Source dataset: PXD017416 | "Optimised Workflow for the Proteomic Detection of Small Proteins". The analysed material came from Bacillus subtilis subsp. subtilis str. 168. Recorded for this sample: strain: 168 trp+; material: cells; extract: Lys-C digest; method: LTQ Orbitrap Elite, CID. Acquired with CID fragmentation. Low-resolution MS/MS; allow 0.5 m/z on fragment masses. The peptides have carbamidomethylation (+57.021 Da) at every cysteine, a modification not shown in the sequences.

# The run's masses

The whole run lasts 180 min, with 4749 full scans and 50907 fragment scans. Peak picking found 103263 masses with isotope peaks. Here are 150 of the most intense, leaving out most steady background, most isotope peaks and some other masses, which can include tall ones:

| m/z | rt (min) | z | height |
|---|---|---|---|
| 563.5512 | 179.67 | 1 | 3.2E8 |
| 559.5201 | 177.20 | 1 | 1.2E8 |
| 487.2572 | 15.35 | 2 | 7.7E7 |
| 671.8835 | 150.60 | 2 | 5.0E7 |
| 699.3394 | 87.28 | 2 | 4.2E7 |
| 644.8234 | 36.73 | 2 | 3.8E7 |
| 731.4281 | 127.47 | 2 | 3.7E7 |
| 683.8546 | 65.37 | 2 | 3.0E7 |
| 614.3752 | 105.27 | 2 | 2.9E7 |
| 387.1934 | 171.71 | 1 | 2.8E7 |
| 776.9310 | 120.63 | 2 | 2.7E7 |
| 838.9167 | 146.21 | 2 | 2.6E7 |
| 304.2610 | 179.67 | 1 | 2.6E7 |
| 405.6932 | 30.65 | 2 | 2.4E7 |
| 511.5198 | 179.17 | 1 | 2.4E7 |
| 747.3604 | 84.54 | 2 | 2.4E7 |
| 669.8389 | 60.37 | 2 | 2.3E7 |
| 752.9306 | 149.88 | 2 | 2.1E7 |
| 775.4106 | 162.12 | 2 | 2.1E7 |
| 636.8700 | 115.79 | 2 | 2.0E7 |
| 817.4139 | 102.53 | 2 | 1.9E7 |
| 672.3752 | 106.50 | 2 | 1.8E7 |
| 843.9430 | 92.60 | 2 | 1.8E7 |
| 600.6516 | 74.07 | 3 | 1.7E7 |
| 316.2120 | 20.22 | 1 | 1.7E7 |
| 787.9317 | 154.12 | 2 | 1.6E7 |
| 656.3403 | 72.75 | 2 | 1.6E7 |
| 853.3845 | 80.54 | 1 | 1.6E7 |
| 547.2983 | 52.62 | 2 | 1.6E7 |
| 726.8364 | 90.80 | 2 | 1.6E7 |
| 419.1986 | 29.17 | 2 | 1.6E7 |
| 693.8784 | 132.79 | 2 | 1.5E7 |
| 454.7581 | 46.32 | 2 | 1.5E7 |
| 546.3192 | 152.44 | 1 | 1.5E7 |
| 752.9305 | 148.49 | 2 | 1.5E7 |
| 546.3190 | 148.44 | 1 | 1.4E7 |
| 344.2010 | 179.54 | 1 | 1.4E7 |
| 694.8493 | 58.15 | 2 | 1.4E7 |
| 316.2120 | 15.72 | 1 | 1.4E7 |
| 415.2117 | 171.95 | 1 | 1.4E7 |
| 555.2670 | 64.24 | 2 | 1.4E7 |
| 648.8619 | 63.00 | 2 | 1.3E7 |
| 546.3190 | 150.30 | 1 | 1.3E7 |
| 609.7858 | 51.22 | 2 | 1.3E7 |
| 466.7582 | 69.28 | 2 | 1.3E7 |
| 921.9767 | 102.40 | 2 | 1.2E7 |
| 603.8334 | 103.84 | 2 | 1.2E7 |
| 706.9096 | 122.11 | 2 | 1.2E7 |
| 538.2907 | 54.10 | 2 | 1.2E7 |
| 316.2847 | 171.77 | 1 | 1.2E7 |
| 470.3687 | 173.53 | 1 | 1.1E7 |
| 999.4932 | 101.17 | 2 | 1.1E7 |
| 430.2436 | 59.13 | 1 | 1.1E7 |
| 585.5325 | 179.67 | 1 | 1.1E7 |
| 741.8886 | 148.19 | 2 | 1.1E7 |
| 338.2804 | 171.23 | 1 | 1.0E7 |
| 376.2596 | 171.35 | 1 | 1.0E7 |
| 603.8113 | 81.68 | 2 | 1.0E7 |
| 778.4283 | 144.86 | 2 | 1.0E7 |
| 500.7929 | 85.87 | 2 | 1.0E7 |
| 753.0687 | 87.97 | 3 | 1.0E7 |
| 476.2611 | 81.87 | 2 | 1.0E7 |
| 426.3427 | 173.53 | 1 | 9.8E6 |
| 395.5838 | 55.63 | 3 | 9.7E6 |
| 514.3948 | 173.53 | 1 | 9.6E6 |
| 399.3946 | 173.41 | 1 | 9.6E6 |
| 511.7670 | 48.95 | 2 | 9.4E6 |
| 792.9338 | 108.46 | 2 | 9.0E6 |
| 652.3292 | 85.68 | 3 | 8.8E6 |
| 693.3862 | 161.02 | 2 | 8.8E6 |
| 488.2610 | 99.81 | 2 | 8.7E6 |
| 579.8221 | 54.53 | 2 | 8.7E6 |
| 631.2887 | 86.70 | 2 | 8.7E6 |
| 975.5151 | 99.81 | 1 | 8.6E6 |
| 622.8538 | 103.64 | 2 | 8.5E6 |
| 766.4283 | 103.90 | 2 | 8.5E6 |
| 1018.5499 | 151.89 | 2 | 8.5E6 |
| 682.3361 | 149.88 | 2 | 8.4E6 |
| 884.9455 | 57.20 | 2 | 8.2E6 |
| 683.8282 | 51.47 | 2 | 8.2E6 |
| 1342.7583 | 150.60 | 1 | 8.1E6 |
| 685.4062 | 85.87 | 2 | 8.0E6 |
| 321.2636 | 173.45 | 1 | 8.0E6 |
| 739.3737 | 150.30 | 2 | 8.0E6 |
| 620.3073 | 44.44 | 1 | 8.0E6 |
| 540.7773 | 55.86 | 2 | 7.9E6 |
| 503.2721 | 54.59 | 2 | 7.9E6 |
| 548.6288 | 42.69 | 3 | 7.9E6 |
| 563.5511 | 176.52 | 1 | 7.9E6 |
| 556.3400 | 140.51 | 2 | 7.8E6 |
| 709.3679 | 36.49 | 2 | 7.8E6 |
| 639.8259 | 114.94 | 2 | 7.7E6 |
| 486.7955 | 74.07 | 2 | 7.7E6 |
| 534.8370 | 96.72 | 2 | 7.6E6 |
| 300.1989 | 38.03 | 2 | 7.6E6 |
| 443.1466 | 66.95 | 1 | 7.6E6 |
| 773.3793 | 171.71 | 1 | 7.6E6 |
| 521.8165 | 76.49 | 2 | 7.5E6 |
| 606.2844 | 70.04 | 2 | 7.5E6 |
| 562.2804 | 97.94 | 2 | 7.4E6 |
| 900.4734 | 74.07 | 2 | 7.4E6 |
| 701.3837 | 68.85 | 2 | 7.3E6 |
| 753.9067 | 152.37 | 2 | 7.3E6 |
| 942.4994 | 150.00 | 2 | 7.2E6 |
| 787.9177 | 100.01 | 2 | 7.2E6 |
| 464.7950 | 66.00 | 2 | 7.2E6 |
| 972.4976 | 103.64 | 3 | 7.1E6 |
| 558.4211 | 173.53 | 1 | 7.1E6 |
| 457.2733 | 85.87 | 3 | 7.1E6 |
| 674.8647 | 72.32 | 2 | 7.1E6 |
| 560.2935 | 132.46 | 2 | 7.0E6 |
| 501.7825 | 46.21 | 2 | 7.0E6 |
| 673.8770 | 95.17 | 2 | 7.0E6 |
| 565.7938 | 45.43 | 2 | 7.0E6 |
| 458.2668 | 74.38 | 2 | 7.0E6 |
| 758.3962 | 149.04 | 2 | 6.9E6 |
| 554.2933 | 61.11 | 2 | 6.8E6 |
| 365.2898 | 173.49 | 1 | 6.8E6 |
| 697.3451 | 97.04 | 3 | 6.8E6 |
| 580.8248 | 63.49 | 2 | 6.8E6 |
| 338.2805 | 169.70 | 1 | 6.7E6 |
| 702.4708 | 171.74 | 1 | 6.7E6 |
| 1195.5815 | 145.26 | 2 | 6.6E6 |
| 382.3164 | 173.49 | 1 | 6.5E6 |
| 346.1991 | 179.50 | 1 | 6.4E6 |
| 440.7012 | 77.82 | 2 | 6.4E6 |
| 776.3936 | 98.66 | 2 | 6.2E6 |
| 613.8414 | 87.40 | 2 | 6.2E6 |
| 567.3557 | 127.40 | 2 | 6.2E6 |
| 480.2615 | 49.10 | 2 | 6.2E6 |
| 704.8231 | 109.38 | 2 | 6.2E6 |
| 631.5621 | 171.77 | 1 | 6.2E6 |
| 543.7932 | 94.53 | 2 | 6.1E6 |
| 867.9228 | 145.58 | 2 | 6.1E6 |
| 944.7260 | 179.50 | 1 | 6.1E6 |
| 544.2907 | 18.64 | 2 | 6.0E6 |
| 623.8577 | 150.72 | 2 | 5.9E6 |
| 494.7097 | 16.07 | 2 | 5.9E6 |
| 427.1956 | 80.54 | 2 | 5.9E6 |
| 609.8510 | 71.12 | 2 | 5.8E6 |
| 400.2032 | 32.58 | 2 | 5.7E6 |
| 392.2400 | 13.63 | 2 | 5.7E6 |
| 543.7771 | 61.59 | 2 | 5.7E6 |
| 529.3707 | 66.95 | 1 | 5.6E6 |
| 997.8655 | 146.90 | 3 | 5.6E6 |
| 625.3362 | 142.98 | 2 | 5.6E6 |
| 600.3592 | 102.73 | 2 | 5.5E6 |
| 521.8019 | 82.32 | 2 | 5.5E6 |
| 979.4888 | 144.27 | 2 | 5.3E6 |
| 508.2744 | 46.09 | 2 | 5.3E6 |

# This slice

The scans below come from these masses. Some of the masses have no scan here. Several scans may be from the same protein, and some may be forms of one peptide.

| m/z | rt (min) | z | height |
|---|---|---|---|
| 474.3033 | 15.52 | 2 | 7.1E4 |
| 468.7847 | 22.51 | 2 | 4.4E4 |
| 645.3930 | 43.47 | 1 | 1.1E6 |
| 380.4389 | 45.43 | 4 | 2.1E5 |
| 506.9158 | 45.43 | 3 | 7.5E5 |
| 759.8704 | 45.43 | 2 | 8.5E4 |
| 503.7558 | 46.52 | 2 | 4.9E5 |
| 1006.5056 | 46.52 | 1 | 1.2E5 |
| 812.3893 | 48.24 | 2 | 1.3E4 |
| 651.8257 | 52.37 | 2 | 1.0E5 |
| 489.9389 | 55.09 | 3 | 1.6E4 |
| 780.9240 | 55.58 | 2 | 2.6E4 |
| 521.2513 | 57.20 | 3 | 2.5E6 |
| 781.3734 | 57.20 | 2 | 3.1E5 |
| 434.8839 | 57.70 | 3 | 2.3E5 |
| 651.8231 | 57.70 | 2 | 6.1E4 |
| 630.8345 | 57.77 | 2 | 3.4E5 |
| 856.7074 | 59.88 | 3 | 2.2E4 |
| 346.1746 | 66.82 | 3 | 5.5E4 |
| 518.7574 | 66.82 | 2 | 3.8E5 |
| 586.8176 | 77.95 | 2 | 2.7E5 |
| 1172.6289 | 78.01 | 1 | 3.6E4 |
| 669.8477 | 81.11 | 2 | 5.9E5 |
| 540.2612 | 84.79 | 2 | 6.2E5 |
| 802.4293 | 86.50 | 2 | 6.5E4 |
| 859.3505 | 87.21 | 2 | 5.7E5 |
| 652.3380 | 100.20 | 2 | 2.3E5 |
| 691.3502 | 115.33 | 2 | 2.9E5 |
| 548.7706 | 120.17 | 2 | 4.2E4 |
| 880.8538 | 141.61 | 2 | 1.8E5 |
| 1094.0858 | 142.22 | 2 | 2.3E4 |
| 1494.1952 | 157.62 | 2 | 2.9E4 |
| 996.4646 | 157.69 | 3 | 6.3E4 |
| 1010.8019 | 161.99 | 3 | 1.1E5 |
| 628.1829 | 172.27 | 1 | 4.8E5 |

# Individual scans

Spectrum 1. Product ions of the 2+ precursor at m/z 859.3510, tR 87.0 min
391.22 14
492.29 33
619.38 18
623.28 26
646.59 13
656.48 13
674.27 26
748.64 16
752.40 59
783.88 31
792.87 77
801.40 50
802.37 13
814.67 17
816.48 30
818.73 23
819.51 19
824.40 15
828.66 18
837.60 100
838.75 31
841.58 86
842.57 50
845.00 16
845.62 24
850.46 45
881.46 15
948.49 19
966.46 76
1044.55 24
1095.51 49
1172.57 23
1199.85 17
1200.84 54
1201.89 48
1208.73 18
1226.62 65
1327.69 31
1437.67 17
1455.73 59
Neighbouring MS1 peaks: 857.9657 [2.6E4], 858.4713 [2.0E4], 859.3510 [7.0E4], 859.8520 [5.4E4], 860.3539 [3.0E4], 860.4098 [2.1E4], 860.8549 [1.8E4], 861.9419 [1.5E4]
Proposed sequence: LMTAEQYEEMTQED
Estimated probability: 0.99
From: Glycine cleavage system H protein (gcvH, O32174)
Identified fragments:
m/z 391.22: y(3)+
m/z 492.29: y(4)+
m/z 623.28: y(5)+
m/z 656.48: b(6)-H2O+
m/z 752.40: y(6)+
m/z 837.60: b(7)+
m/z 838.75: b(7)+ isotope
m/z 850.46: parent-H2O++
m/z 881.46: y(7)+
m/z 948.49: b(8)-H2O+
m/z 966.46: b(8)+
m/z 1044.55: y(8)+
m/z 1095.51: b(9)+
m/z 1172.57: y(9)+
m/z 1208.73: b(10)-H2O+
m/z 1226.62: b(10)+
m/z 1327.69: b(11)+
m/z 1437.67: b(12)-H2O+
m/z 1455.73: b(12)+

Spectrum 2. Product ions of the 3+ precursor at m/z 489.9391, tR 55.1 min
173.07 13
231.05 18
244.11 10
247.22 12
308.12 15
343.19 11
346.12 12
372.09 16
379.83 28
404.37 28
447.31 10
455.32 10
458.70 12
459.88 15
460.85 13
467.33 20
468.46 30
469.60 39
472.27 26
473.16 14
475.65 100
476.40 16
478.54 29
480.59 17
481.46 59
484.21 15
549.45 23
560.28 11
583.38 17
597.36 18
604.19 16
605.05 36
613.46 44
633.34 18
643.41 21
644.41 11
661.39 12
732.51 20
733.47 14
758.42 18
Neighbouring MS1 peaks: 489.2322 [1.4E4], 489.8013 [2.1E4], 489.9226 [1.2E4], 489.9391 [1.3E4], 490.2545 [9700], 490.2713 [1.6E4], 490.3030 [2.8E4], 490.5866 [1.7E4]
Proposed sequence: (carb)-MKQETPITLHVK
Estimated probability: 0.15
Alternative assignments: MK(carb)QETPITLHVK [0.15]; something else [0.70]
The fragments leave the site open.
From: Uncharacterized beta-barrel protein YwiB (ywiB, O07624), if the peptide is right
Identified fragments for the first candidate:
m/z 379.83: b(6)++
m/z 404.37: y(7)++
m/z 484.21: parent-H2O+++
m/z 560.28: b(4)+
m/z 583.38: y(10)++
m/z 597.36: y(5)+
m/z 661.39: b(5)+ or b(11)++
m/z 758.42: b(6)+

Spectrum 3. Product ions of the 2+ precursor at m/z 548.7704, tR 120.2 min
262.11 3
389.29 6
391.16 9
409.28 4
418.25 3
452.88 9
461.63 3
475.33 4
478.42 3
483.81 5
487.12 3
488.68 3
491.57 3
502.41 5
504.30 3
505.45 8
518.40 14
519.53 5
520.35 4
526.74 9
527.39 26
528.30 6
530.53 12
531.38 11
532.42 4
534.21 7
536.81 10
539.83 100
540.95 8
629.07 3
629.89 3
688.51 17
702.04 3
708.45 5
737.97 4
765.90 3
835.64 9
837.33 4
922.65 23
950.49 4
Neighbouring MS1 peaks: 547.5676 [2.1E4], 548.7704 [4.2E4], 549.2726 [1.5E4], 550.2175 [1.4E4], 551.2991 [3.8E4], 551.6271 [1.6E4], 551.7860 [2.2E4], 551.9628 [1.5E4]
Proposed sequence: (carb)-MSFGELELK
Estimated probability: 0.85
Alternative assignments: something else [0.15]
From: Uncharacterized beta-barrel protein YwiB (ywiB, O07624)
Identified fragments:
m/z 262.11: b(2)+
m/z 389.29: y(3)+
m/z 391.16: b(3)-H2O+
m/z 409.28: b(3)+
m/z 452.88: y(8)-H2O++
m/z 502.41: y(4)+
m/z 539.83: parent-H2O++
m/z 688.51: y(6)+
m/z 708.45: b(6)+
m/z 835.64: y(7)+
m/z 837.33: b(7)+
m/z 922.65: y(8)+
m/z 950.49: b(8)+

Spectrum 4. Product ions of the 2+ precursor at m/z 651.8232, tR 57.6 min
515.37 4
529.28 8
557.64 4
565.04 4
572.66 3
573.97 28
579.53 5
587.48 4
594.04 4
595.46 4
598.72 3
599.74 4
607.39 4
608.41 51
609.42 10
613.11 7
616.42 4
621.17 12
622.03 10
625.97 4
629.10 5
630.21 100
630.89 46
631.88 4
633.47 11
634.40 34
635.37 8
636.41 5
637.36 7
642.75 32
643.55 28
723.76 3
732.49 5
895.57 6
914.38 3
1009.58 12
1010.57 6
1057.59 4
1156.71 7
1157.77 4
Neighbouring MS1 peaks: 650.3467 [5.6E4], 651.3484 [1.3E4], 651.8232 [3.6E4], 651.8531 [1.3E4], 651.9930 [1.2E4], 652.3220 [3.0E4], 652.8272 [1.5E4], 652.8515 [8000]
Proposed sequence: (carb)-LHNYHWYVK
Estimated probability: 0.90
From: General stress protein 20U (dps, P80879)
Identified fragments:
m/z 529.28: b(7)++
m/z 573.97: y(8)++
m/z 595.46: y(4)+
m/z 642.75: parent-H2O++
m/z 732.49: y(5)+
m/z 895.57: y(6)+
m/z 1009.58: y(7)+
m/z 1010.57: y(7)+ isotope
m/z 1057.59: b(7)+
m/z 1156.71: b(8)+
m/z 1157.77: b(8)+ isotope

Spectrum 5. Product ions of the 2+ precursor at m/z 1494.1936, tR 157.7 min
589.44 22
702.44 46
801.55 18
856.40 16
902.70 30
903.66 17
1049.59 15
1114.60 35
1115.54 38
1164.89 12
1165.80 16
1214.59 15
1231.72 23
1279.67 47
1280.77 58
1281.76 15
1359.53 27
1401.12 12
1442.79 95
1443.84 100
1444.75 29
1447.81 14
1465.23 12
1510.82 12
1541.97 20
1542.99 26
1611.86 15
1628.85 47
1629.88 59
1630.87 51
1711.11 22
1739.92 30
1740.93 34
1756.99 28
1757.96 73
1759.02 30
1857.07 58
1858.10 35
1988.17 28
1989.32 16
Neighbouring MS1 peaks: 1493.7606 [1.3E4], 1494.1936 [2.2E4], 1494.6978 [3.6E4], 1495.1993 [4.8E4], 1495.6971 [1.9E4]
Proposed sequence: EAAGNETAEQMVQSVYDDFTVIAEELK
Estimated probability: 0.90
From: General stress protein 20U (dps, P80879)
Identified fragments:
m/z 589.44: y(5)+
m/z 702.44: y(6)+
m/z 801.55: y(7)+
m/z 856.40: b(9)-NH3+
m/z 902.70: y(8)+
m/z 903.66: y(8)+ isotope
m/z 1049.59: y(9)+
m/z 1114.60: b(11)-H2O+
m/z 1115.54: b(11)-NH3+
m/z 1164.89: y(10)+
m/z 1214.59: b(12)-NH3+
m/z 1231.72: b(12)+
m/z 1279.67: y(11)+
m/z 1359.53: b(13)+
m/z 1442.79: y(12)+
m/z 1443.84: y(12)+ isotope
m/z 1541.97: y(13)+
m/z 1611.86: y(14)-NH3+
m/z 1628.85: y(14)+
m/z 1629.88: y(14)+ isotope
m/z 1739.92: y(15)-NH3+
m/z 1740.93: y(15)-NH3+ isotope
m/z 1756.99: y(15)+

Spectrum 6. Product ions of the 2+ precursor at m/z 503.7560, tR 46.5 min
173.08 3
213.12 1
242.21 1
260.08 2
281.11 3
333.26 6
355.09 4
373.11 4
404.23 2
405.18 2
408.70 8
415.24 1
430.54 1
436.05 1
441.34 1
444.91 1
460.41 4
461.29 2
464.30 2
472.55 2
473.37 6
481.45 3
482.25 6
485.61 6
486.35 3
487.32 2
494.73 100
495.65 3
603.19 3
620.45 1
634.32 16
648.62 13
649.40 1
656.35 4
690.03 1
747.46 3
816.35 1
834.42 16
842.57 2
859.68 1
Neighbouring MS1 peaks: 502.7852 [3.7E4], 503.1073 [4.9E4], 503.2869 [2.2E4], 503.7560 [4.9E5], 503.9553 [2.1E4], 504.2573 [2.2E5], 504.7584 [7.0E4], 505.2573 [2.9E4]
Proposed sequence: (carb)-ESLETASVK
Estimated probability: 0.85
Alternative assignments: something else [0.15]
From: General stress protein 20U (dps, P80879)
Identified fragments:
m/z 173.08: b(1)+
m/z 333.26: y(3)+
m/z 355.09: b(3)-H2O+
m/z 373.11: b(3)+
m/z 404.23: y(4)+
m/z 408.70: y(8)-H2O++
m/z 494.73: parent-H2O++
m/z 603.19: b(5)+
m/z 634.32: y(6)+
m/z 656.35: b(6)-H2O+
m/z 747.46: y(7)+
m/z 834.42: y(8)+

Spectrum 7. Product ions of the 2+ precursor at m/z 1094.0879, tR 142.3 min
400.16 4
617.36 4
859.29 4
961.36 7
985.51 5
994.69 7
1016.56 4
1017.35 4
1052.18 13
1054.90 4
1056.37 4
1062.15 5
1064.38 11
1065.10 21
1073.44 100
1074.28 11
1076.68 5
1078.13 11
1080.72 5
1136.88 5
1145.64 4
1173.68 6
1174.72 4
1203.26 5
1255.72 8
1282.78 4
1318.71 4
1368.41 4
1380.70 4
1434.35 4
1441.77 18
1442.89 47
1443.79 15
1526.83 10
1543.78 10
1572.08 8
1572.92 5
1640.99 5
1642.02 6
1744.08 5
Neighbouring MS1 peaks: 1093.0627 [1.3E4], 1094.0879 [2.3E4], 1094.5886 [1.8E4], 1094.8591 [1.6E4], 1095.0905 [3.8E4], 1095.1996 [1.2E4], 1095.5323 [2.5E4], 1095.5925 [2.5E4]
Proposed sequence: (carb)-LTAAFAKPGDVLTLEGDLGAGK
Estimated probability: 0.40
Alternative assignments: something else [0.60]
From: tRNA threonylcarbamoyladenosine biosynthesis protein TsaE (tsaE, O05515), if the peptide is right
Identified fragments:
m/z 400.16: b(4)+
m/z 617.36: y(7)+
m/z 859.29: y(9)+
m/z 1073.44: y(11)+
m/z 1074.28: y(11)+ isotope
m/z 1441.77: y(15)+ or b(14)+
m/z 1640.99: y(17)+

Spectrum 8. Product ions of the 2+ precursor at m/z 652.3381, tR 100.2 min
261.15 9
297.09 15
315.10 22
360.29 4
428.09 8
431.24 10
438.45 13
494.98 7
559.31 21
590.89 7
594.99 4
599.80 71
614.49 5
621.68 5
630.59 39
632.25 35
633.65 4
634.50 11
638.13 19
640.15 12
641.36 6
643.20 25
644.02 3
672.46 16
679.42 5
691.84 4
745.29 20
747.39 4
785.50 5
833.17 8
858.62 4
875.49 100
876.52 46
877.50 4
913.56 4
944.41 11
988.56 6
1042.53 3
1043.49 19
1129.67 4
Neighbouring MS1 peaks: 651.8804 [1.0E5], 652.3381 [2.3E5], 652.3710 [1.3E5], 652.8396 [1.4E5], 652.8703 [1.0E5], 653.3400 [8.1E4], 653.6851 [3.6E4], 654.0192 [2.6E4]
Proposed sequence: (carb)-MSEQLIQAVNK
Estimated probability: 0.85
Alternative assignments: something else [0.15]
From: General stress protein 20U (dps, P80879)
Identified fragments:
m/z 261.15: y(2)+
m/z 360.29: y(3)+
m/z 431.24: y(4)+
m/z 559.31: y(5)+
m/z 632.25: b(5)+
m/z 643.20: parent-H2O++
m/z 672.46: y(6)+
m/z 745.29: b(6)+
m/z 785.50: y(7)+
m/z 913.56: y(8)+
m/z 944.41: b(8)+
m/z 1042.53: y(9)+
m/z 1043.49: b(9)+
m/z 1129.67: y(10)+

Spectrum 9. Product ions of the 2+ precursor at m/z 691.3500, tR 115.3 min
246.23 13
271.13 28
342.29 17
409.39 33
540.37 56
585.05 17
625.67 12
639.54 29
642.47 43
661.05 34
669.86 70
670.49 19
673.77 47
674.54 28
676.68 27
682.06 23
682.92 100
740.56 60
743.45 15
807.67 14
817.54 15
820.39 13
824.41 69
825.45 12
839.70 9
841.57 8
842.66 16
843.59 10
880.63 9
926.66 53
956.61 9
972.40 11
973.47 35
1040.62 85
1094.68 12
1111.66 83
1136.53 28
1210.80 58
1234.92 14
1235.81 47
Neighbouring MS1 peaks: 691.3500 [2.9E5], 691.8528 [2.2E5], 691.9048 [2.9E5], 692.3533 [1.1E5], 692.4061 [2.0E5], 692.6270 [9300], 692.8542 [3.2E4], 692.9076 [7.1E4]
Proposed sequence: (carb)-QVANWTVMYVK
Estimated probability: 0.90
From: General stress protein 20U (dps, P80879)
Identified fragments:
m/z 246.23: y(2)+
m/z 271.13: b(2)+
m/z 342.29: b(3)+
m/z 409.39: y(3)+
m/z 540.37: y(4)+
m/z 639.54: y(5)+
m/z 642.47: b(5)+
m/z 740.56: y(6)+
m/z 743.45: b(6)+
m/z 842.66: b(7)+
m/z 843.59: b(7)+ isotope
m/z 926.66: y(7)+
m/z 956.61: b(8)-NH3+
m/z 973.47: b(8)+
m/z 1040.62: y(8)+
m/z 1094.68: y(9)-NH3+
m/z 1111.66: y(9)+
m/z 1136.53: b(9)+
m/z 1210.80: y(10)+
m/z 1235.81: b(10)+

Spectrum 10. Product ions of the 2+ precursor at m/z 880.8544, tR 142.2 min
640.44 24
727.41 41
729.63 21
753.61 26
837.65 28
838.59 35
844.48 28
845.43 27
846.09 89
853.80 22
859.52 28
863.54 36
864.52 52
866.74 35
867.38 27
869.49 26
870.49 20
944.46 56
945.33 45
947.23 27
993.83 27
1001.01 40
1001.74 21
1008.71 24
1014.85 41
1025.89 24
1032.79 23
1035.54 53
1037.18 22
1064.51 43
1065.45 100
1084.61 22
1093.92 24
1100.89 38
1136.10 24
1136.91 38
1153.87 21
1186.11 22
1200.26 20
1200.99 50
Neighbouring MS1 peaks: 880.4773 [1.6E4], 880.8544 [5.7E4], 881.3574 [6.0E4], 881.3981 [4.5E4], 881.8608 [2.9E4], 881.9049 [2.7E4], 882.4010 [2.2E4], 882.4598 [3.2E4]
Proposed sequence: not identified

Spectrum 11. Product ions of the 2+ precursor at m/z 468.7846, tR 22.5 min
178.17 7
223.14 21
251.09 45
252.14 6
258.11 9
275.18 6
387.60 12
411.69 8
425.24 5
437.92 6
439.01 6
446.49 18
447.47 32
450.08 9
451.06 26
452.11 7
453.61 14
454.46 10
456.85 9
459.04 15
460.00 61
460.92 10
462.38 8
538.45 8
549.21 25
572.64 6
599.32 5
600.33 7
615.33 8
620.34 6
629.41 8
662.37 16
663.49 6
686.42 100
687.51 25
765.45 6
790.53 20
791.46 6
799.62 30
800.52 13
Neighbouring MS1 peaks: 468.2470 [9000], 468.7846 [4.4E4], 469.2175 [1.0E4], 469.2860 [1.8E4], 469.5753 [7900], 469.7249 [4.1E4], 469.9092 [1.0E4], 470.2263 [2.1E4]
Proposed sequence: HLAQVLQK
Estimated probability: 0.99
From: Diacylglycerol kinase (dagK, O31502)
Identified fragments:
m/z 223.14: a(2)+
m/z 251.09: b(2)+
m/z 258.11: y(2)-NH3+
m/z 275.18: y(2)+
m/z 450.08: b(4)+
m/z 460.00: parent-H2O++
m/z 549.21: b(5)+
m/z 615.33: y(5)+
m/z 662.37: b(6)+
m/z 663.49: b(6)+ isotope
m/z 686.42: y(6)+
m/z 687.51: y(6)+ isotope
m/z 790.53: b(7)+
m/z 791.46: b(7)+ isotope
m/z 799.62: y(7)+
m/z 800.52: y(7)+ isotope

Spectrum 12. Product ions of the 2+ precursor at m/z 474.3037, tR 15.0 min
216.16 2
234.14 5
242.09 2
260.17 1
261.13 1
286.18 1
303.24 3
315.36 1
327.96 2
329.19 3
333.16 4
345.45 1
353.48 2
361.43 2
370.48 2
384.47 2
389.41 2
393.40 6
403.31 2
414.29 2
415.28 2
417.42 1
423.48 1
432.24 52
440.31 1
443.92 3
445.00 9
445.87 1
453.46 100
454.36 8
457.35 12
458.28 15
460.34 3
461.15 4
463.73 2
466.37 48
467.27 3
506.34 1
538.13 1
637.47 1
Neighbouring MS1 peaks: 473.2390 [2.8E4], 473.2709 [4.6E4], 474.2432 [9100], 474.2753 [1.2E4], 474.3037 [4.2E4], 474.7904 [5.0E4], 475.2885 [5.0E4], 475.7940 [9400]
Proposed sequence: not identified

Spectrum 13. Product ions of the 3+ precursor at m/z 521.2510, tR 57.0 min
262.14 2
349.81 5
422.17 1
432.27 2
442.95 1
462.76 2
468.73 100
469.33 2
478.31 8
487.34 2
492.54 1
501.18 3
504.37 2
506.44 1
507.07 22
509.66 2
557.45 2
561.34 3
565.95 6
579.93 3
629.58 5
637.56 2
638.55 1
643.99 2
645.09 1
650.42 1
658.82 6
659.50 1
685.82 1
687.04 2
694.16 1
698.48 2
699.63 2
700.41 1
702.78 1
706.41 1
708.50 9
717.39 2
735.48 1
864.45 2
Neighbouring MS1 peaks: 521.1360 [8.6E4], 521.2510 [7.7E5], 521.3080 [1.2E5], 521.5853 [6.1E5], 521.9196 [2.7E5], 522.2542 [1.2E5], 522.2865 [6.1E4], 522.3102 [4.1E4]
Proposed sequence: (carb)-DLRYSGEHEWVK
Estimated probability: 0.80
Alternative assignments: something else [0.20]
From: Glycine cleavage system H protein (gcvH, O32174), if the peptide is right
Identified fragments:
m/z 349.81: y(5)++
m/z 468.73: y(11)+++
m/z 501.18: b(8)++
m/z 561.34: y(4)+
m/z 565.95: b(9)++
m/z 658.82: b(10)++
m/z 708.50: b(11)++
m/z 864.45: b(7)+

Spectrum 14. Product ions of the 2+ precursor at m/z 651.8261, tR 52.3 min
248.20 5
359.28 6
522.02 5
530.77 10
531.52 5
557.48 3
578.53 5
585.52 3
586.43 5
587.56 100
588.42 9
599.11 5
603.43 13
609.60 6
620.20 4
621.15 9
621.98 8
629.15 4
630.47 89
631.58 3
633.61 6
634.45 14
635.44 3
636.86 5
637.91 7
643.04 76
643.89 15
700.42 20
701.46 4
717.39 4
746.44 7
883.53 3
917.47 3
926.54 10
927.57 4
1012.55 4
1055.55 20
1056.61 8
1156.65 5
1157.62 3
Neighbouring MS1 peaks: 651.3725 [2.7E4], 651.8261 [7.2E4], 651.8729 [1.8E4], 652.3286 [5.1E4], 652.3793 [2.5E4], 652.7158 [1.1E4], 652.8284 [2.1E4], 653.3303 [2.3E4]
Proposed sequence: (carb)-WRTVNPEETK
Estimated probability: 0.85
Alternative assignments: something else [0.15]
From: tRNA threonylcarbamoyladenosine biosynthesis protein TsaE (tsaE, O05515)
Identified fragments:
m/z 248.20: y(2)+
m/z 585.52: y(5)-H2O+
m/z 586.43: b(4)+
m/z 603.43: y(5)+
m/z 643.04: parent-H2O++
m/z 700.42: b(5)+
m/z 701.46: b(5)+ isotope
m/z 717.39: y(6)+
m/z 917.47: y(8)+
m/z 926.54: b(7)+
m/z 927.57: b(7)+ isotope
m/z 1055.55: b(8)+
m/z 1156.65: b(9)+
m/z 1157.62: b(9)+ isotope

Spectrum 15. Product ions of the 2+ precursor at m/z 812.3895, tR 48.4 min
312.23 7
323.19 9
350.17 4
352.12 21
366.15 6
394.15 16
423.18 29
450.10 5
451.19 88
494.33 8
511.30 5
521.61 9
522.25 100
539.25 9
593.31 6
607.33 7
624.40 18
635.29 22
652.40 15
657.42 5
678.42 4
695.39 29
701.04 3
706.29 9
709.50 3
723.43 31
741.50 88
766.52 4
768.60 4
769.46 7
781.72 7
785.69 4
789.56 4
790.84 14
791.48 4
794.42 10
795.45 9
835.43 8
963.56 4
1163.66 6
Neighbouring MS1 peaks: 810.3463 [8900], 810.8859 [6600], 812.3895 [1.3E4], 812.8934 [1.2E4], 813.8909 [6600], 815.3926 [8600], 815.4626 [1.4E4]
Proposed sequence: (carb)-TSTKSIQSDLDEEK
Estimated probability: 0.35
Alternative assignments: something else [0.65]
From: Uncharacterized beta-barrel protein YwiB (ywiB, O07624), if the peptide is right
Identified fragments:
m/z 539.25: y(9)++
m/z 789.56: b(7)+
m/z 835.43: y(7)+
m/z 1163.66: y(10)+

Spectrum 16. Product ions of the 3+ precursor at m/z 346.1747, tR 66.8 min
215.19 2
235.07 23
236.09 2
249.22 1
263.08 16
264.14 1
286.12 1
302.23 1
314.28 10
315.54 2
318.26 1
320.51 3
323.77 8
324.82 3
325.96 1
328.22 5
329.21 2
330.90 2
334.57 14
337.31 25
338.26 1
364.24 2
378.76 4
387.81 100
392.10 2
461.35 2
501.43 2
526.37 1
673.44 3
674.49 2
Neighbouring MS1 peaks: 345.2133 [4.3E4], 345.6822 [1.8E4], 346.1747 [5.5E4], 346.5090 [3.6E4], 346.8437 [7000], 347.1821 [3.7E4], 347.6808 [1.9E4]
Proposed sequence: DFFTLHEK
Estimated probability: 0.98
From: General stress protein 20U (dps, P80879)
Identified fragments:
m/z 235.07: a(2)+
m/z 263.08: b(2)+
m/z 314.28: y(5)++
m/z 378.76: y(6)-H2O++
m/z 387.81: y(6)++
m/z 392.10: b(3)-H2O+

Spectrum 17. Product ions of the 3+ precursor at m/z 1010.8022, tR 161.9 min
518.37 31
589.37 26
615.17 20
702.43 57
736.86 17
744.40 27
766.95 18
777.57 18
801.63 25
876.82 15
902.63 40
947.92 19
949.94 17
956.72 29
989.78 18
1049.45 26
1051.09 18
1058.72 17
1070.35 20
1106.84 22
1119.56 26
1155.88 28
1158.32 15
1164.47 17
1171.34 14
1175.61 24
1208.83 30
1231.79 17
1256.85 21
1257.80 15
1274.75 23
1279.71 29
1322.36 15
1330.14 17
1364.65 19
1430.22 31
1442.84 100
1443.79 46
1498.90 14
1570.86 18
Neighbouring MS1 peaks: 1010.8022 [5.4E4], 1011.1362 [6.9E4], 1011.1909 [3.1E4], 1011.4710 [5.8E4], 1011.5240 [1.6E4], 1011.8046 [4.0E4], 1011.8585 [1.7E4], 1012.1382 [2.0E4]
Proposed sequence: (carb)-EAAGNETAEQMVQSVYDDFTVIAEELK
Estimated probability: 0.50
Alternative assignments: something else [0.50]
From: General stress protein 20U (dps, P80879), if the peptide is right
Identified fragments:
m/z 518.37: y(4)+
m/z 589.37: y(5)+
m/z 615.17: b(6)+
m/z 702.43: y(6)+
m/z 801.63: y(7)+
m/z 876.82: b(16)++
m/z 902.63: y(8)+
m/z 1106.84: b(20)-H2O++
m/z 1158.32: y(20)++
m/z 1175.61: b(11)+
m/z 1208.83: y(21)++
m/z 1274.75: b(12)+
m/z 1279.71: y(11)+
m/z 1330.14: y(23)++
m/z 1442.84: y(12)+ or b(26)++

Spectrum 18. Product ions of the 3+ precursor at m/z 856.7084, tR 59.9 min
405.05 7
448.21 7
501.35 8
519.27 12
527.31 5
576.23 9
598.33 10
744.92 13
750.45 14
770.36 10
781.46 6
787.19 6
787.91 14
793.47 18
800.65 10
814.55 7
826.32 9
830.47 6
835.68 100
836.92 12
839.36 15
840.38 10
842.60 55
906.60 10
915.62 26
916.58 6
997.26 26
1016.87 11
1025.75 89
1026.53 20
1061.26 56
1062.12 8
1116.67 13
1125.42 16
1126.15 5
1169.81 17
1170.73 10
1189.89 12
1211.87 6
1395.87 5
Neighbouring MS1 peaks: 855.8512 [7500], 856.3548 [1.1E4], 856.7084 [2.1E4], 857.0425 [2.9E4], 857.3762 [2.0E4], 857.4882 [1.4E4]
Proposed sequence: (carb)-FEQAGYETSTHATTCAGDATHAAK
Estimated probability: 0.85
Alternative assignments: something else [0.15]
From: Diacylglycerol kinase (dagK, O31502)
Identified fragments:
m/z 448.21: b(3)+
m/z 501.35: y(10)++ or b(4)-H2O+
m/z 519.27: b(4)+
m/z 527.31: y(5)+
m/z 576.23: b(5)+
m/z 598.33: y(6)+
m/z 750.45: y(22)+++
m/z 770.36: y(8)+
m/z 793.47: y(23)+++
m/z 800.65: y(16)++
m/z 906.60: y(18)-H2O++
m/z 915.62: y(18)++
m/z 997.26: y(19)++
m/z 1025.75: y(20)++
m/z 1061.26: y(21)++
m/z 1125.42: y(22)++
m/z 1189.89: y(23)++
m/z 1211.87: b(23)++

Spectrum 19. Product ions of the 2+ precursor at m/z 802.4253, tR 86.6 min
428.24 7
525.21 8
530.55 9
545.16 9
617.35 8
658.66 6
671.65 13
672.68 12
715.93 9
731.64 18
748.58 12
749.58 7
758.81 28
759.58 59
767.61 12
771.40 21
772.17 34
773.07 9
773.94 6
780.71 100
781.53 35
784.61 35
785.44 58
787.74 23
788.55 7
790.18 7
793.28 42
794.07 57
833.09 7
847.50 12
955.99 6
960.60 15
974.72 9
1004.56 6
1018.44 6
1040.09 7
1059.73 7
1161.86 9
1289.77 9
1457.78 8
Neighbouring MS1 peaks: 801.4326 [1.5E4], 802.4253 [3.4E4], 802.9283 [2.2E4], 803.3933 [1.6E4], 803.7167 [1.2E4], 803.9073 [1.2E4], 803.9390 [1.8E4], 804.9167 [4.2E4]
Proposed sequence: (carb)-VSEGEVLVMRSGAVK
Estimated probability: 0.80
Alternative assignments: something else [0.20]
From: Uncharacterized beta-barrel protein YwiB (ywiB, O07624), if the peptide is right
Identified fragments:
m/z 530.55: y(10)++
m/z 545.16: b(5)+
m/z 617.35: y(6)+
m/z 731.64: y(14)++
m/z 748.58: y(7)+
m/z 749.58: y(7)+ isotope
m/z 793.28: parent-H2O++
m/z 847.50: y(8)+
m/z 960.60: y(9)+
m/z 1059.73: y(10)+
m/z 1457.78: b(14)+

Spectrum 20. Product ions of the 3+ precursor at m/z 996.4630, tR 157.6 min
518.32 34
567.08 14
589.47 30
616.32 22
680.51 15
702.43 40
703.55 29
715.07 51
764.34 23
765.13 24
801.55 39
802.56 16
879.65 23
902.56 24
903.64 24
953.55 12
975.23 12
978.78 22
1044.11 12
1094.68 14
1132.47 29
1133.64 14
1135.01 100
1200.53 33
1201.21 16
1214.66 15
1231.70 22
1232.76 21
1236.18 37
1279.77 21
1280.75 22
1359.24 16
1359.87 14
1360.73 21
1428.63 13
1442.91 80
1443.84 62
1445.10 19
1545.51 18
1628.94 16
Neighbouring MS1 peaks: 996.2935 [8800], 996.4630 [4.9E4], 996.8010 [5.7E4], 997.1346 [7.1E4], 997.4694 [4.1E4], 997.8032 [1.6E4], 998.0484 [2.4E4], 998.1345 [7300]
Same neutral mass as scan 5, in a different charge state and at about the same time. The peaks in common include scan 5's b(13)+, y(5)+, y(6)+, y(7)+, y(8)+, y(11)+, y(12)+ and y(14)+.
Proposed sequence: EAAGNETAEQMVQSVYDDFTVIAEELK
Estimated probability: 0.90
From: General stress protein 20U (dps, P80879)
Identified fragments:
m/z 518.32: y(4)+
m/z 567.08: b(11)++
m/z 589.47: y(5)+
m/z 616.32: b(12)++
m/z 680.51: b(13)++
m/z 702.43: y(6)+
m/z 715.07: b(14)-H2O++
m/z 764.34: b(15)-H2O++
m/z 801.55: y(7)+
m/z 802.56: y(7)+ isotope
m/z 902.56: y(8)+
m/z 903.64: b(17)-H2O++
m/z 1132.47: b(11)+
m/z 1133.64: b(11)+ isotope
m/z 1200.53: b(22)++
m/z 1214.66: b(12)-NH3+
m/z 1231.70: b(12)+
m/z 1232.76: b(12)+ isotope
m/z 1279.77: y(11)+
m/z 1280.75: y(11)+ isotope
m/z 1359.87: b(13)+
m/z 1428.63: b(14)-H2O+
m/z 1442.91: y(12)+
m/z 1443.84: y(12)+ isotope
m/z 1545.51: b(15)+
m/z 1628.94: y(14)+

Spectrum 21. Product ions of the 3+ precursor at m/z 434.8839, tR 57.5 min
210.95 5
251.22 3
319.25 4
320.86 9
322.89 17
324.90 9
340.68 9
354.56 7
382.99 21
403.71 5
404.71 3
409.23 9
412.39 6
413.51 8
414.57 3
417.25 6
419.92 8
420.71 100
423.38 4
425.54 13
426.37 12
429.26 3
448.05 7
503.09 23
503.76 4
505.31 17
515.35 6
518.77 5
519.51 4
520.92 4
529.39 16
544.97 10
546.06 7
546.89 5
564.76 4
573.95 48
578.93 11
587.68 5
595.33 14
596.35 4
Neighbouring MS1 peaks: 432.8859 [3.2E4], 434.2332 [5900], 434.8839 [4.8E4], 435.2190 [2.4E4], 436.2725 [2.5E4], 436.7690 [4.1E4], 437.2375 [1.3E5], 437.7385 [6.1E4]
The same neutral mass as scan 4, at another charge and at about the same time. Shared peaks include scan 4's b(7)++, y(4)+ and y(8)++.
Proposed sequence: (carb)-LHNYHWYVK
Estimated probability: 0.90
From: General stress protein 20U (dps, P80879)
Identified fragments:
m/z 382.99: y(8)+++
m/z 409.23: y(3)+
m/z 505.31: y(7)++
m/z 529.39: b(7)++
m/z 573.95: y(8)++
m/z 578.93: b(8)++
m/z 595.33: y(4)+
m/z 596.35: y(4)+ isotope

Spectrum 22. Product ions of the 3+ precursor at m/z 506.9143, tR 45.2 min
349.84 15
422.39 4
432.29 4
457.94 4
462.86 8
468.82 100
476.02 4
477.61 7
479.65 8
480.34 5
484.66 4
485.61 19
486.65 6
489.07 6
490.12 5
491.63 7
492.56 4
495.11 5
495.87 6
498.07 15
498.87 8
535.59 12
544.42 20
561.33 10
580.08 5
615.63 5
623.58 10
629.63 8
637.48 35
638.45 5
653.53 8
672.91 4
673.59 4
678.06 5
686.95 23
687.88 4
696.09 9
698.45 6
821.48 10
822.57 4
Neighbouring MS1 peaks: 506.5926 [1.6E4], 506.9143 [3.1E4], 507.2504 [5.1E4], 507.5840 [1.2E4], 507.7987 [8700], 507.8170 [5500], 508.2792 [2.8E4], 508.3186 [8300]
Proposed sequence: DLRYSGEHEWVK
Estimated probability: 0.99
From: Glycine cleavage system H protein (gcvH, O32174)
Identified fragments:
m/z 349.84: y(5)++
m/z 432.29: y(3)+
m/z 468.82: y(11)+++
m/z 479.65: b(8)++
m/z 535.59: b(9)-H2O++
m/z 544.42: b(9)++ or y(4)-NH3+
m/z 561.33: y(4)+
m/z 637.48: b(10)++
m/z 686.95: b(11)++
m/z 698.45: y(5)+
m/z 821.48: b(7)+
m/z 822.57: b(7)+ isotope

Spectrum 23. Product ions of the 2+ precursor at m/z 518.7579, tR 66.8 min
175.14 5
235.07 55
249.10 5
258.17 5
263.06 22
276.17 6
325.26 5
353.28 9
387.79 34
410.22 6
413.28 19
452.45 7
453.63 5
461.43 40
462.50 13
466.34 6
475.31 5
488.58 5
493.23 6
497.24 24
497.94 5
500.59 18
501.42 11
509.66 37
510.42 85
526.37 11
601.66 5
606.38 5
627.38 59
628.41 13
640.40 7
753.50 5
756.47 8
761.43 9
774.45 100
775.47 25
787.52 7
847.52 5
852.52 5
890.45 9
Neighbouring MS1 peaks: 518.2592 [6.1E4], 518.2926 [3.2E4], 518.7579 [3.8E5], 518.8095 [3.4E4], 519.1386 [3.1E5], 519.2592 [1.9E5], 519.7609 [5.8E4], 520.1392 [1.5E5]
Proposed sequence: DFFTLHEK
Estimated probability: 0.99
From: General stress protein 20U (dps, P80879)
Identified fragments:
m/z 235.07: a(2)+
m/z 258.17: y(2)-H2O+
m/z 263.06: b(2)+
m/z 276.17: y(2)+
m/z 387.79: y(6)++
m/z 410.22: b(3)+
m/z 413.28: y(3)+
m/z 461.43: y(7)++
m/z 493.23: b(4)-H2O+
m/z 509.66: parent-H2O++
m/z 526.37: y(4)+
m/z 606.38: b(5)-H2O+
m/z 627.38: y(5)+
m/z 628.41: y(5)+ isotope
m/z 756.47: y(6)-H2O+
m/z 761.43: b(6)+
m/z 774.45: y(6)+
m/z 775.47: y(6)+ isotope
m/z 890.45: b(7)+

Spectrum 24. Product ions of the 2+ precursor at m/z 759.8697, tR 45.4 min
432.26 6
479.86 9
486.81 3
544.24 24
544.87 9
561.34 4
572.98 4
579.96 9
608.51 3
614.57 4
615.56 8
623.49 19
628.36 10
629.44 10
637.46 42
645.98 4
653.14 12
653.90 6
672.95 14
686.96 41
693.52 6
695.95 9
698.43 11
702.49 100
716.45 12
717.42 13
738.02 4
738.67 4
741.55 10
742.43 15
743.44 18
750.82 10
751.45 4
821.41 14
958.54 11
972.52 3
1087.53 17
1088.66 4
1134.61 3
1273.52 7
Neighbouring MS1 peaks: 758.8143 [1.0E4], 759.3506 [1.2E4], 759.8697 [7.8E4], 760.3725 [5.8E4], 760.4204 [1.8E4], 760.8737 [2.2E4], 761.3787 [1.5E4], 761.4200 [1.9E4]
Same neutral mass as scan 22, in a different charge state and at about the same time. Shared peaks include scan 22's b(7)+, b(8)++, b(10)++, b(11)++, y(3)+, y(4)+ and y(5)+.
Proposed sequence: DLRYSGEHEWVK
Estimated probability: 0.99
From: Glycine cleavage system H protein (gcvH, O32174)
Identified fragments:
m/z 432.26: y(3)+
m/z 479.86: b(8)++
m/z 544.24: b(9)++ or y(4)-NH3+
m/z 561.34: y(4)+
m/z 637.46: b(10)++
m/z 645.98: y(10)++
m/z 686.96: b(11)++
m/z 693.52: y(11)-H2O++
m/z 698.43: y(5)+
m/z 702.49: y(11)++
m/z 750.82: parent-H2O++
m/z 821.41: b(7)+
m/z 958.54: b(8)+
m/z 1087.53: b(9)+
m/z 1088.66: b(9)+ isotope
m/z 1134.61: y(9)+
m/z 1273.52: b(10)+

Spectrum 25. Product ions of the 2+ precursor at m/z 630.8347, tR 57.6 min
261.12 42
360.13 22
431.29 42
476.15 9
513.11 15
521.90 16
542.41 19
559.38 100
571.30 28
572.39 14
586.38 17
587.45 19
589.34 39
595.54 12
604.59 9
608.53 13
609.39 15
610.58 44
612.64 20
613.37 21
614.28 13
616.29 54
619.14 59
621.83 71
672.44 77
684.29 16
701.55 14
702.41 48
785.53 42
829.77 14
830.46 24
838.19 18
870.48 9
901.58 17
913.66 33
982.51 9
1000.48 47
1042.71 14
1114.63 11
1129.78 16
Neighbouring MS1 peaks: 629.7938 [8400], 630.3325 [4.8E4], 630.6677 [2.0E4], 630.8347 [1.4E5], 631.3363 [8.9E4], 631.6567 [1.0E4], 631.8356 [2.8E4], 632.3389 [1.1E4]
Compared with scan 8, the neutral mass is about 43.01 Da lighter. Recurring here: that scan's y(3)+, y(4)+, y(5)+, y(6)+, y(7)+, y(8)+, y(9)+ and y(10)+. Shifted by that mass: scan 8's b(5)+ to 589.34, b(6)+ to 702.41, b(8)+ to 901.58, b(9)+ to 1000.48.
Proposed sequence: MSEQLIQAVNK
Estimated probability: 0.99
From: General stress protein 20U (dps, P80879)
Identified fragments:
m/z 261.12: y(2)+
m/z 360.13: y(3)+
m/z 431.29: y(4)+
m/z 476.15: b(4)+
m/z 521.90: y(9)++
m/z 542.41: y(5)-NH3+
m/z 559.38: y(5)+
m/z 571.30: b(5)-H2O+
m/z 589.34: b(5)+
m/z 621.83: parent-H2O++
m/z 672.44: y(6)+
m/z 684.29: b(6)-H2O+
m/z 702.41: b(6)+
m/z 785.53: y(7)+
m/z 830.46: b(7)+
m/z 901.58: b(8)+
m/z 913.66: y(8)+
m/z 982.51: b(9)-H2O+
m/z 1000.48: b(9)+
m/z 1042.71: y(9)+
m/z 1114.63: b(10)+
m/z 1129.78: y(10)+

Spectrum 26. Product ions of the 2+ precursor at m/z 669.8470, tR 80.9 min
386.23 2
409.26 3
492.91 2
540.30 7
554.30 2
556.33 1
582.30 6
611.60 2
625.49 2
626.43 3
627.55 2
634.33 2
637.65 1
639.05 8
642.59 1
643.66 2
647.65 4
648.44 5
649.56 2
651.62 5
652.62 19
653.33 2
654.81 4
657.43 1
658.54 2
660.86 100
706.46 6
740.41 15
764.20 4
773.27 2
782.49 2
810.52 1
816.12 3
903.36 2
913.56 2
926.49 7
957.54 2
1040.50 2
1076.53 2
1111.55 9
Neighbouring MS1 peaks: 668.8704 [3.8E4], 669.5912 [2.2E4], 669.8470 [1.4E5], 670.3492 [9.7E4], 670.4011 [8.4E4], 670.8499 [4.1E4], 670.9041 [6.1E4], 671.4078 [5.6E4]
Against scan 9, this peptide measures about 43.01 Da lighter. Shared peaks include scan 9's y(3)+, y(4)+, y(6)+, y(7)+, y(8)+ and y(9)+.
Proposed sequence: QVANWTVMYVK
Estimated probability: 0.99
From: General stress protein 20U (dps, P80879)
Identified fragments:
m/z 409.26: y(3)+
m/z 540.30: y(4)+
m/z 582.30: b(5)-NH3+
m/z 660.86: parent-H2O++
m/z 740.41: y(6)+
m/z 926.49: y(7)+
m/z 1040.50: y(8)+
m/z 1111.55: y(9)+

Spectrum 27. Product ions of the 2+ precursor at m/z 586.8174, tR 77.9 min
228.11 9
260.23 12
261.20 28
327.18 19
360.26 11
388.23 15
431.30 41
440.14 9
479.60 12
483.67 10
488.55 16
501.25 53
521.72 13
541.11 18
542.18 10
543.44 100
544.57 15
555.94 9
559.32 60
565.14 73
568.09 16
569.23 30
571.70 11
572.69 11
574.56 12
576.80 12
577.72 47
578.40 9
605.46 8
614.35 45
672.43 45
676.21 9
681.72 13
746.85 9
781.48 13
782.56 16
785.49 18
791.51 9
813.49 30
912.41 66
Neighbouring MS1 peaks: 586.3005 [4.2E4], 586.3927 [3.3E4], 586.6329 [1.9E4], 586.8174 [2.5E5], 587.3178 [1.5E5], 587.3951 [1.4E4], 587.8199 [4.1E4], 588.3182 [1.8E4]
Relative to scan 8, this peptide measures about 131.04 Da lighter. Recurring here: scan 8's y(2)+, y(3)+, y(4)+, y(5)+, y(6)+ and y(7)+. Moved by the same mass: scan 8's b(5)+ to 501.25 (b(4)+ here), b(6)+ to 614.35 (b(5)+ here), b(8)+ to 813.49 (b(7)+ here), b(9)+ to 912.41 (b(8)+ here).
Proposed sequence: (carb)-SEQLIQAVNK
Estimated probability: 0.90
From: General stress protein 20U (dps, P80879)
Identified fragments:
m/z 260.23: b(2)+
m/z 261.20: y(2)+
m/z 360.26: y(3)+
m/z 388.23: b(3)+
m/z 431.30: y(4)+
m/z 501.25: b(4)+
m/z 559.32: y(5)+
m/z 577.72: parent-H2O++
m/z 614.35: b(5)+
m/z 672.43: y(6)+
m/z 785.49: y(7)+
m/z 813.49: b(7)+
m/z 912.41: b(8)+

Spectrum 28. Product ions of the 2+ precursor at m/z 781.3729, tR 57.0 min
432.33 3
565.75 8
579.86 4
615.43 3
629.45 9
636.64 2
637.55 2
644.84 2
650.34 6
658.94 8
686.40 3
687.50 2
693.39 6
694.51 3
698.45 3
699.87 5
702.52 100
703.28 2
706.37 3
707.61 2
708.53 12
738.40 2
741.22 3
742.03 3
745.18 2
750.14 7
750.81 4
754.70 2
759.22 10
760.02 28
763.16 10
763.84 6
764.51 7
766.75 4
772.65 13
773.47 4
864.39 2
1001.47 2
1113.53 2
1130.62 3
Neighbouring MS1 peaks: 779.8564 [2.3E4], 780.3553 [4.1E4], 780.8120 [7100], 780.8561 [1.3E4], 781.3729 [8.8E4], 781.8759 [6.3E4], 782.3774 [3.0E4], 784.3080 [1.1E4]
Relative to scan 24, this peptide measures about 43.01 Da heavier. The peaks in common include scan 24's y(3)+, y(5)+ and y(11)++. Moved by the same mass, divided by the ion's charge: scan 24's b(7)+ to 864.39, b(8)+ to 1001.47, b(9)+ to 1130.62, b(11)++ to 708.53.
Proposed sequence: (carb)-DLRYSGEHEWVK
Estimated probability: 0.75
Alternative assignments: something else [0.25]
From: Glycine cleavage system H protein (gcvH, O32174), if the peptide is right
Identified fragments:
m/z 432.33: y(3)+
m/z 565.75: b(9)++
m/z 650.34: a(5)+
m/z 698.45: y(5)+
m/z 702.52: y(11)++
m/z 708.53: b(11)++
m/z 772.65: parent-H2O++
m/z 864.39: b(7)+
m/z 1001.47: b(8)+
m/z 1113.53: b(9)-NH3+
m/z 1130.62: b(9)+

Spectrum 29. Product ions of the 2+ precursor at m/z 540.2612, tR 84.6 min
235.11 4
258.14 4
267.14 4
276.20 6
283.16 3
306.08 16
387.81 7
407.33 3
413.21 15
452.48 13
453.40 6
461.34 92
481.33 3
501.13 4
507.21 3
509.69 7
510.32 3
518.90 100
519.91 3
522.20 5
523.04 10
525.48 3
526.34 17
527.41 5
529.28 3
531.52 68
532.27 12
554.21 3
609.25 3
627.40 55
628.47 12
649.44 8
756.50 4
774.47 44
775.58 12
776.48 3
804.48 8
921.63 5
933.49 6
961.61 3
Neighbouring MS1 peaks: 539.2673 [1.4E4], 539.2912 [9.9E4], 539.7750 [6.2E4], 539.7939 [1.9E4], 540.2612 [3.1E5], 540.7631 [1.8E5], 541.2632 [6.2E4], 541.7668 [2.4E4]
Against scan 23, this peptide measures about 43.01 Da heavier. Recurring here: scan 23's y(2)+, y(3)+, y(4)+, y(5)+, y(6)+, y(6)++ and y(7)++. Moved by the same mass: that scan's b(2)+ to 306.08, b(6)+ to 804.48, b(7)+ to 933.49.
Proposed sequence: (carb)-DFFTLHEK
Estimated probability: 0.80
Alternative assignments: something else [0.20]
From: General stress protein 20U (dps, P80879), if the peptide is right
Identified fragments:
m/z 258.14: y(2)-H2O+
m/z 276.20: y(2)+
m/z 306.08: b(2)+
m/z 387.81: y(6)++
m/z 413.21: y(3)+
m/z 452.48: y(7)-H2O++
m/z 461.34: y(7)++
m/z 526.34: y(4)+
m/z 527.41: y(4)+ isotope
m/z 531.52: parent-H2O++
m/z 554.21: b(4)+
m/z 627.40: y(5)+
m/z 628.47: y(5)+ isotope
m/z 649.44: b(5)-H2O+
m/z 756.50: y(6)-H2O+
m/z 774.47: y(6)+
m/z 775.58: y(6)+ isotope
m/z 804.48: b(6)+
m/z 921.63: y(7)+
m/z 933.49: b(7)+

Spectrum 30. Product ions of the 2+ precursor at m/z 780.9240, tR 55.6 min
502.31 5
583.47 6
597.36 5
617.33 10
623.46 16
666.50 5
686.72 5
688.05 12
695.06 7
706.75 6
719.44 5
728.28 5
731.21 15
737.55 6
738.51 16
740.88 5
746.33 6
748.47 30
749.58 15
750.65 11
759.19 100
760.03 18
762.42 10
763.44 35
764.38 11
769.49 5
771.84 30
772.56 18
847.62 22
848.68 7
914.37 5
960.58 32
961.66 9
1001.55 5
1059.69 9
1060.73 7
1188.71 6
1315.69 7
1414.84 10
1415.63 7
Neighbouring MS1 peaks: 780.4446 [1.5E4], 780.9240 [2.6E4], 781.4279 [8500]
Proposed sequence: VSEGEVLVMRSGAVK
Estimated probability: 0.99
From: Uncharacterized beta-barrel protein YwiB (ywiB, O07624)
Identified fragments:
m/z 502.31: b(5)+
m/z 617.33: y(6)+
m/z 623.46: y(12)++
m/z 688.05: y(13)++
m/z 748.47: y(7)+
m/z 749.58: y(7)+ isotope
m/z 771.84: parent-H2O++
m/z 847.62: y(8)+
m/z 848.68: y(8)+ isotope
m/z 960.58: y(9)+
m/z 961.66: y(9)+ isotope
m/z 1059.69: y(10)+
m/z 1060.73: y(10)+ isotope
m/z 1188.71: y(11)+
m/z 1315.69: b(13)+
m/z 1414.84: b(14)+

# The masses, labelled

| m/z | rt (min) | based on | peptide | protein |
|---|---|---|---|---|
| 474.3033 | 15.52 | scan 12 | unassigned | - |
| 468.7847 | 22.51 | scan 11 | HLAQVLQK | dagK |
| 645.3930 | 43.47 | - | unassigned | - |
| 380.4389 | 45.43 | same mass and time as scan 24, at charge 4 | DLRYSGEHEWVK | gcvH |
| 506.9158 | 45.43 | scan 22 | DLRYSGEHEWVK | gcvH |
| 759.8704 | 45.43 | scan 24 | DLRYSGEHEWVK | gcvH |
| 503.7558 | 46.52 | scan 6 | (carb)-ESLETASVK | dps |
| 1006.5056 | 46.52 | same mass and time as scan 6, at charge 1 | (carb)-ESLETASVK | dps |
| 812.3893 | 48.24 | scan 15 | (carb)-TSTKSIQSDLDEEK (only a guess) | ywiB, if the peptide is right |
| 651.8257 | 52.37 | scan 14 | (carb)-WRTVNPEETK | tsaE |
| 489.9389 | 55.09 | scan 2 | (carb)-MKQETPITLHVK (only a guess) | ywiB, if the peptide is right |
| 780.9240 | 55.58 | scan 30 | VSEGEVLVMRSGAVK | ywiB |
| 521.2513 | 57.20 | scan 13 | (carb)-DLRYSGEHEWVK (uncertain) | gcvH, if the peptide is right |
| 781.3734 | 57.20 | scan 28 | (carb)-DLRYSGEHEWVK (uncertain) | gcvH, if the peptide is right |
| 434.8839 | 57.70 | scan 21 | (carb)-LHNYHWYVK | dps |
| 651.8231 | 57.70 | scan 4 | (carb)-LHNYHWYVK | dps |
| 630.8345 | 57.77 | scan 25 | MSEQLIQAVNK | dps |
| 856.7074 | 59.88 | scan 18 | (carb)-FEQAGYETSTHATTCAGDATHAAK | dagK |
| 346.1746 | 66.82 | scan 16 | DFFTLHEK | dps |
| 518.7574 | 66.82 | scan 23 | DFFTLHEK | dps |
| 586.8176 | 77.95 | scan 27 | (carb)-SEQLIQAVNK | dps |
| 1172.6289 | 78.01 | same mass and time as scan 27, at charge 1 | (carb)-SEQLIQAVNK | dps |
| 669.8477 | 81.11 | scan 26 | QVANWTVMYVK | dps |
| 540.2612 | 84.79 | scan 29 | (carb)-DFFTLHEK (uncertain) | dps, if the peptide is right |
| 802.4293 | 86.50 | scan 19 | (carb)-VSEGEVLVMRSGAVK (uncertain) | ywiB, if the peptide is right |
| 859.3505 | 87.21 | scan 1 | LMTAEQYEEMTQED | gcvH |
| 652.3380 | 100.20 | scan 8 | (carb)-MSEQLIQAVNK | dps |
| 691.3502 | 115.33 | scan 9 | (carb)-QVANWTVMYVK | dps |
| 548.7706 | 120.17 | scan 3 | (carb)-MSFGELELK | ywiB |
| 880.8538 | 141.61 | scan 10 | unassigned | - |
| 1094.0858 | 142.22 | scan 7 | (carb)-LTAAFAKPGDVLTLEGDLGAGK (only a guess) | tsaE, if the peptide is right |
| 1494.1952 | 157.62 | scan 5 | EAAGNETAEQMVQSVYDDFTVIAEELK | dps |
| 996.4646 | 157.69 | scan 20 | EAAGNETAEQMVQSVYDDFTVIAEELK | dps |
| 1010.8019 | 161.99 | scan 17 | (carb)-EAAGNETAEQMVQSVYDDFTVIAEELK (only a guess) | dps, if the peptide is right |
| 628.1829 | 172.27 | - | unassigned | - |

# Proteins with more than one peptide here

- Scans 1, 22 and 24: 2 peptides of Glycine cleavage system H protein (gcvH, O32174). These scans cover residues 6-17 and 114-127 of its 127 residues. Scans 13 and 28 may belong here too.
- Scans 3 and 30: 2 peptides of Uncharacterized beta-barrel protein YwiB (ywiB, O07624). These scans cover residues 58-72 and 89-97 of its 142 residues. Scans 2, 15 and 19 may belong here too.
- Scans 4, 5, 6, 8, 9, 16, 20, 21, 23, 25, 26 and 27: 7 peptides of General stress protein 20U (dps, P80879). These scans cover residues 1-31, 34-41 and 73-108 of its 145 residues. Scans 17 and 29 may belong here too.
- Scans 11 and 18: 2 peptides of Diacylglycerol kinase (dagK, O31502). These scans cover residues 20-51 of its 303 residues.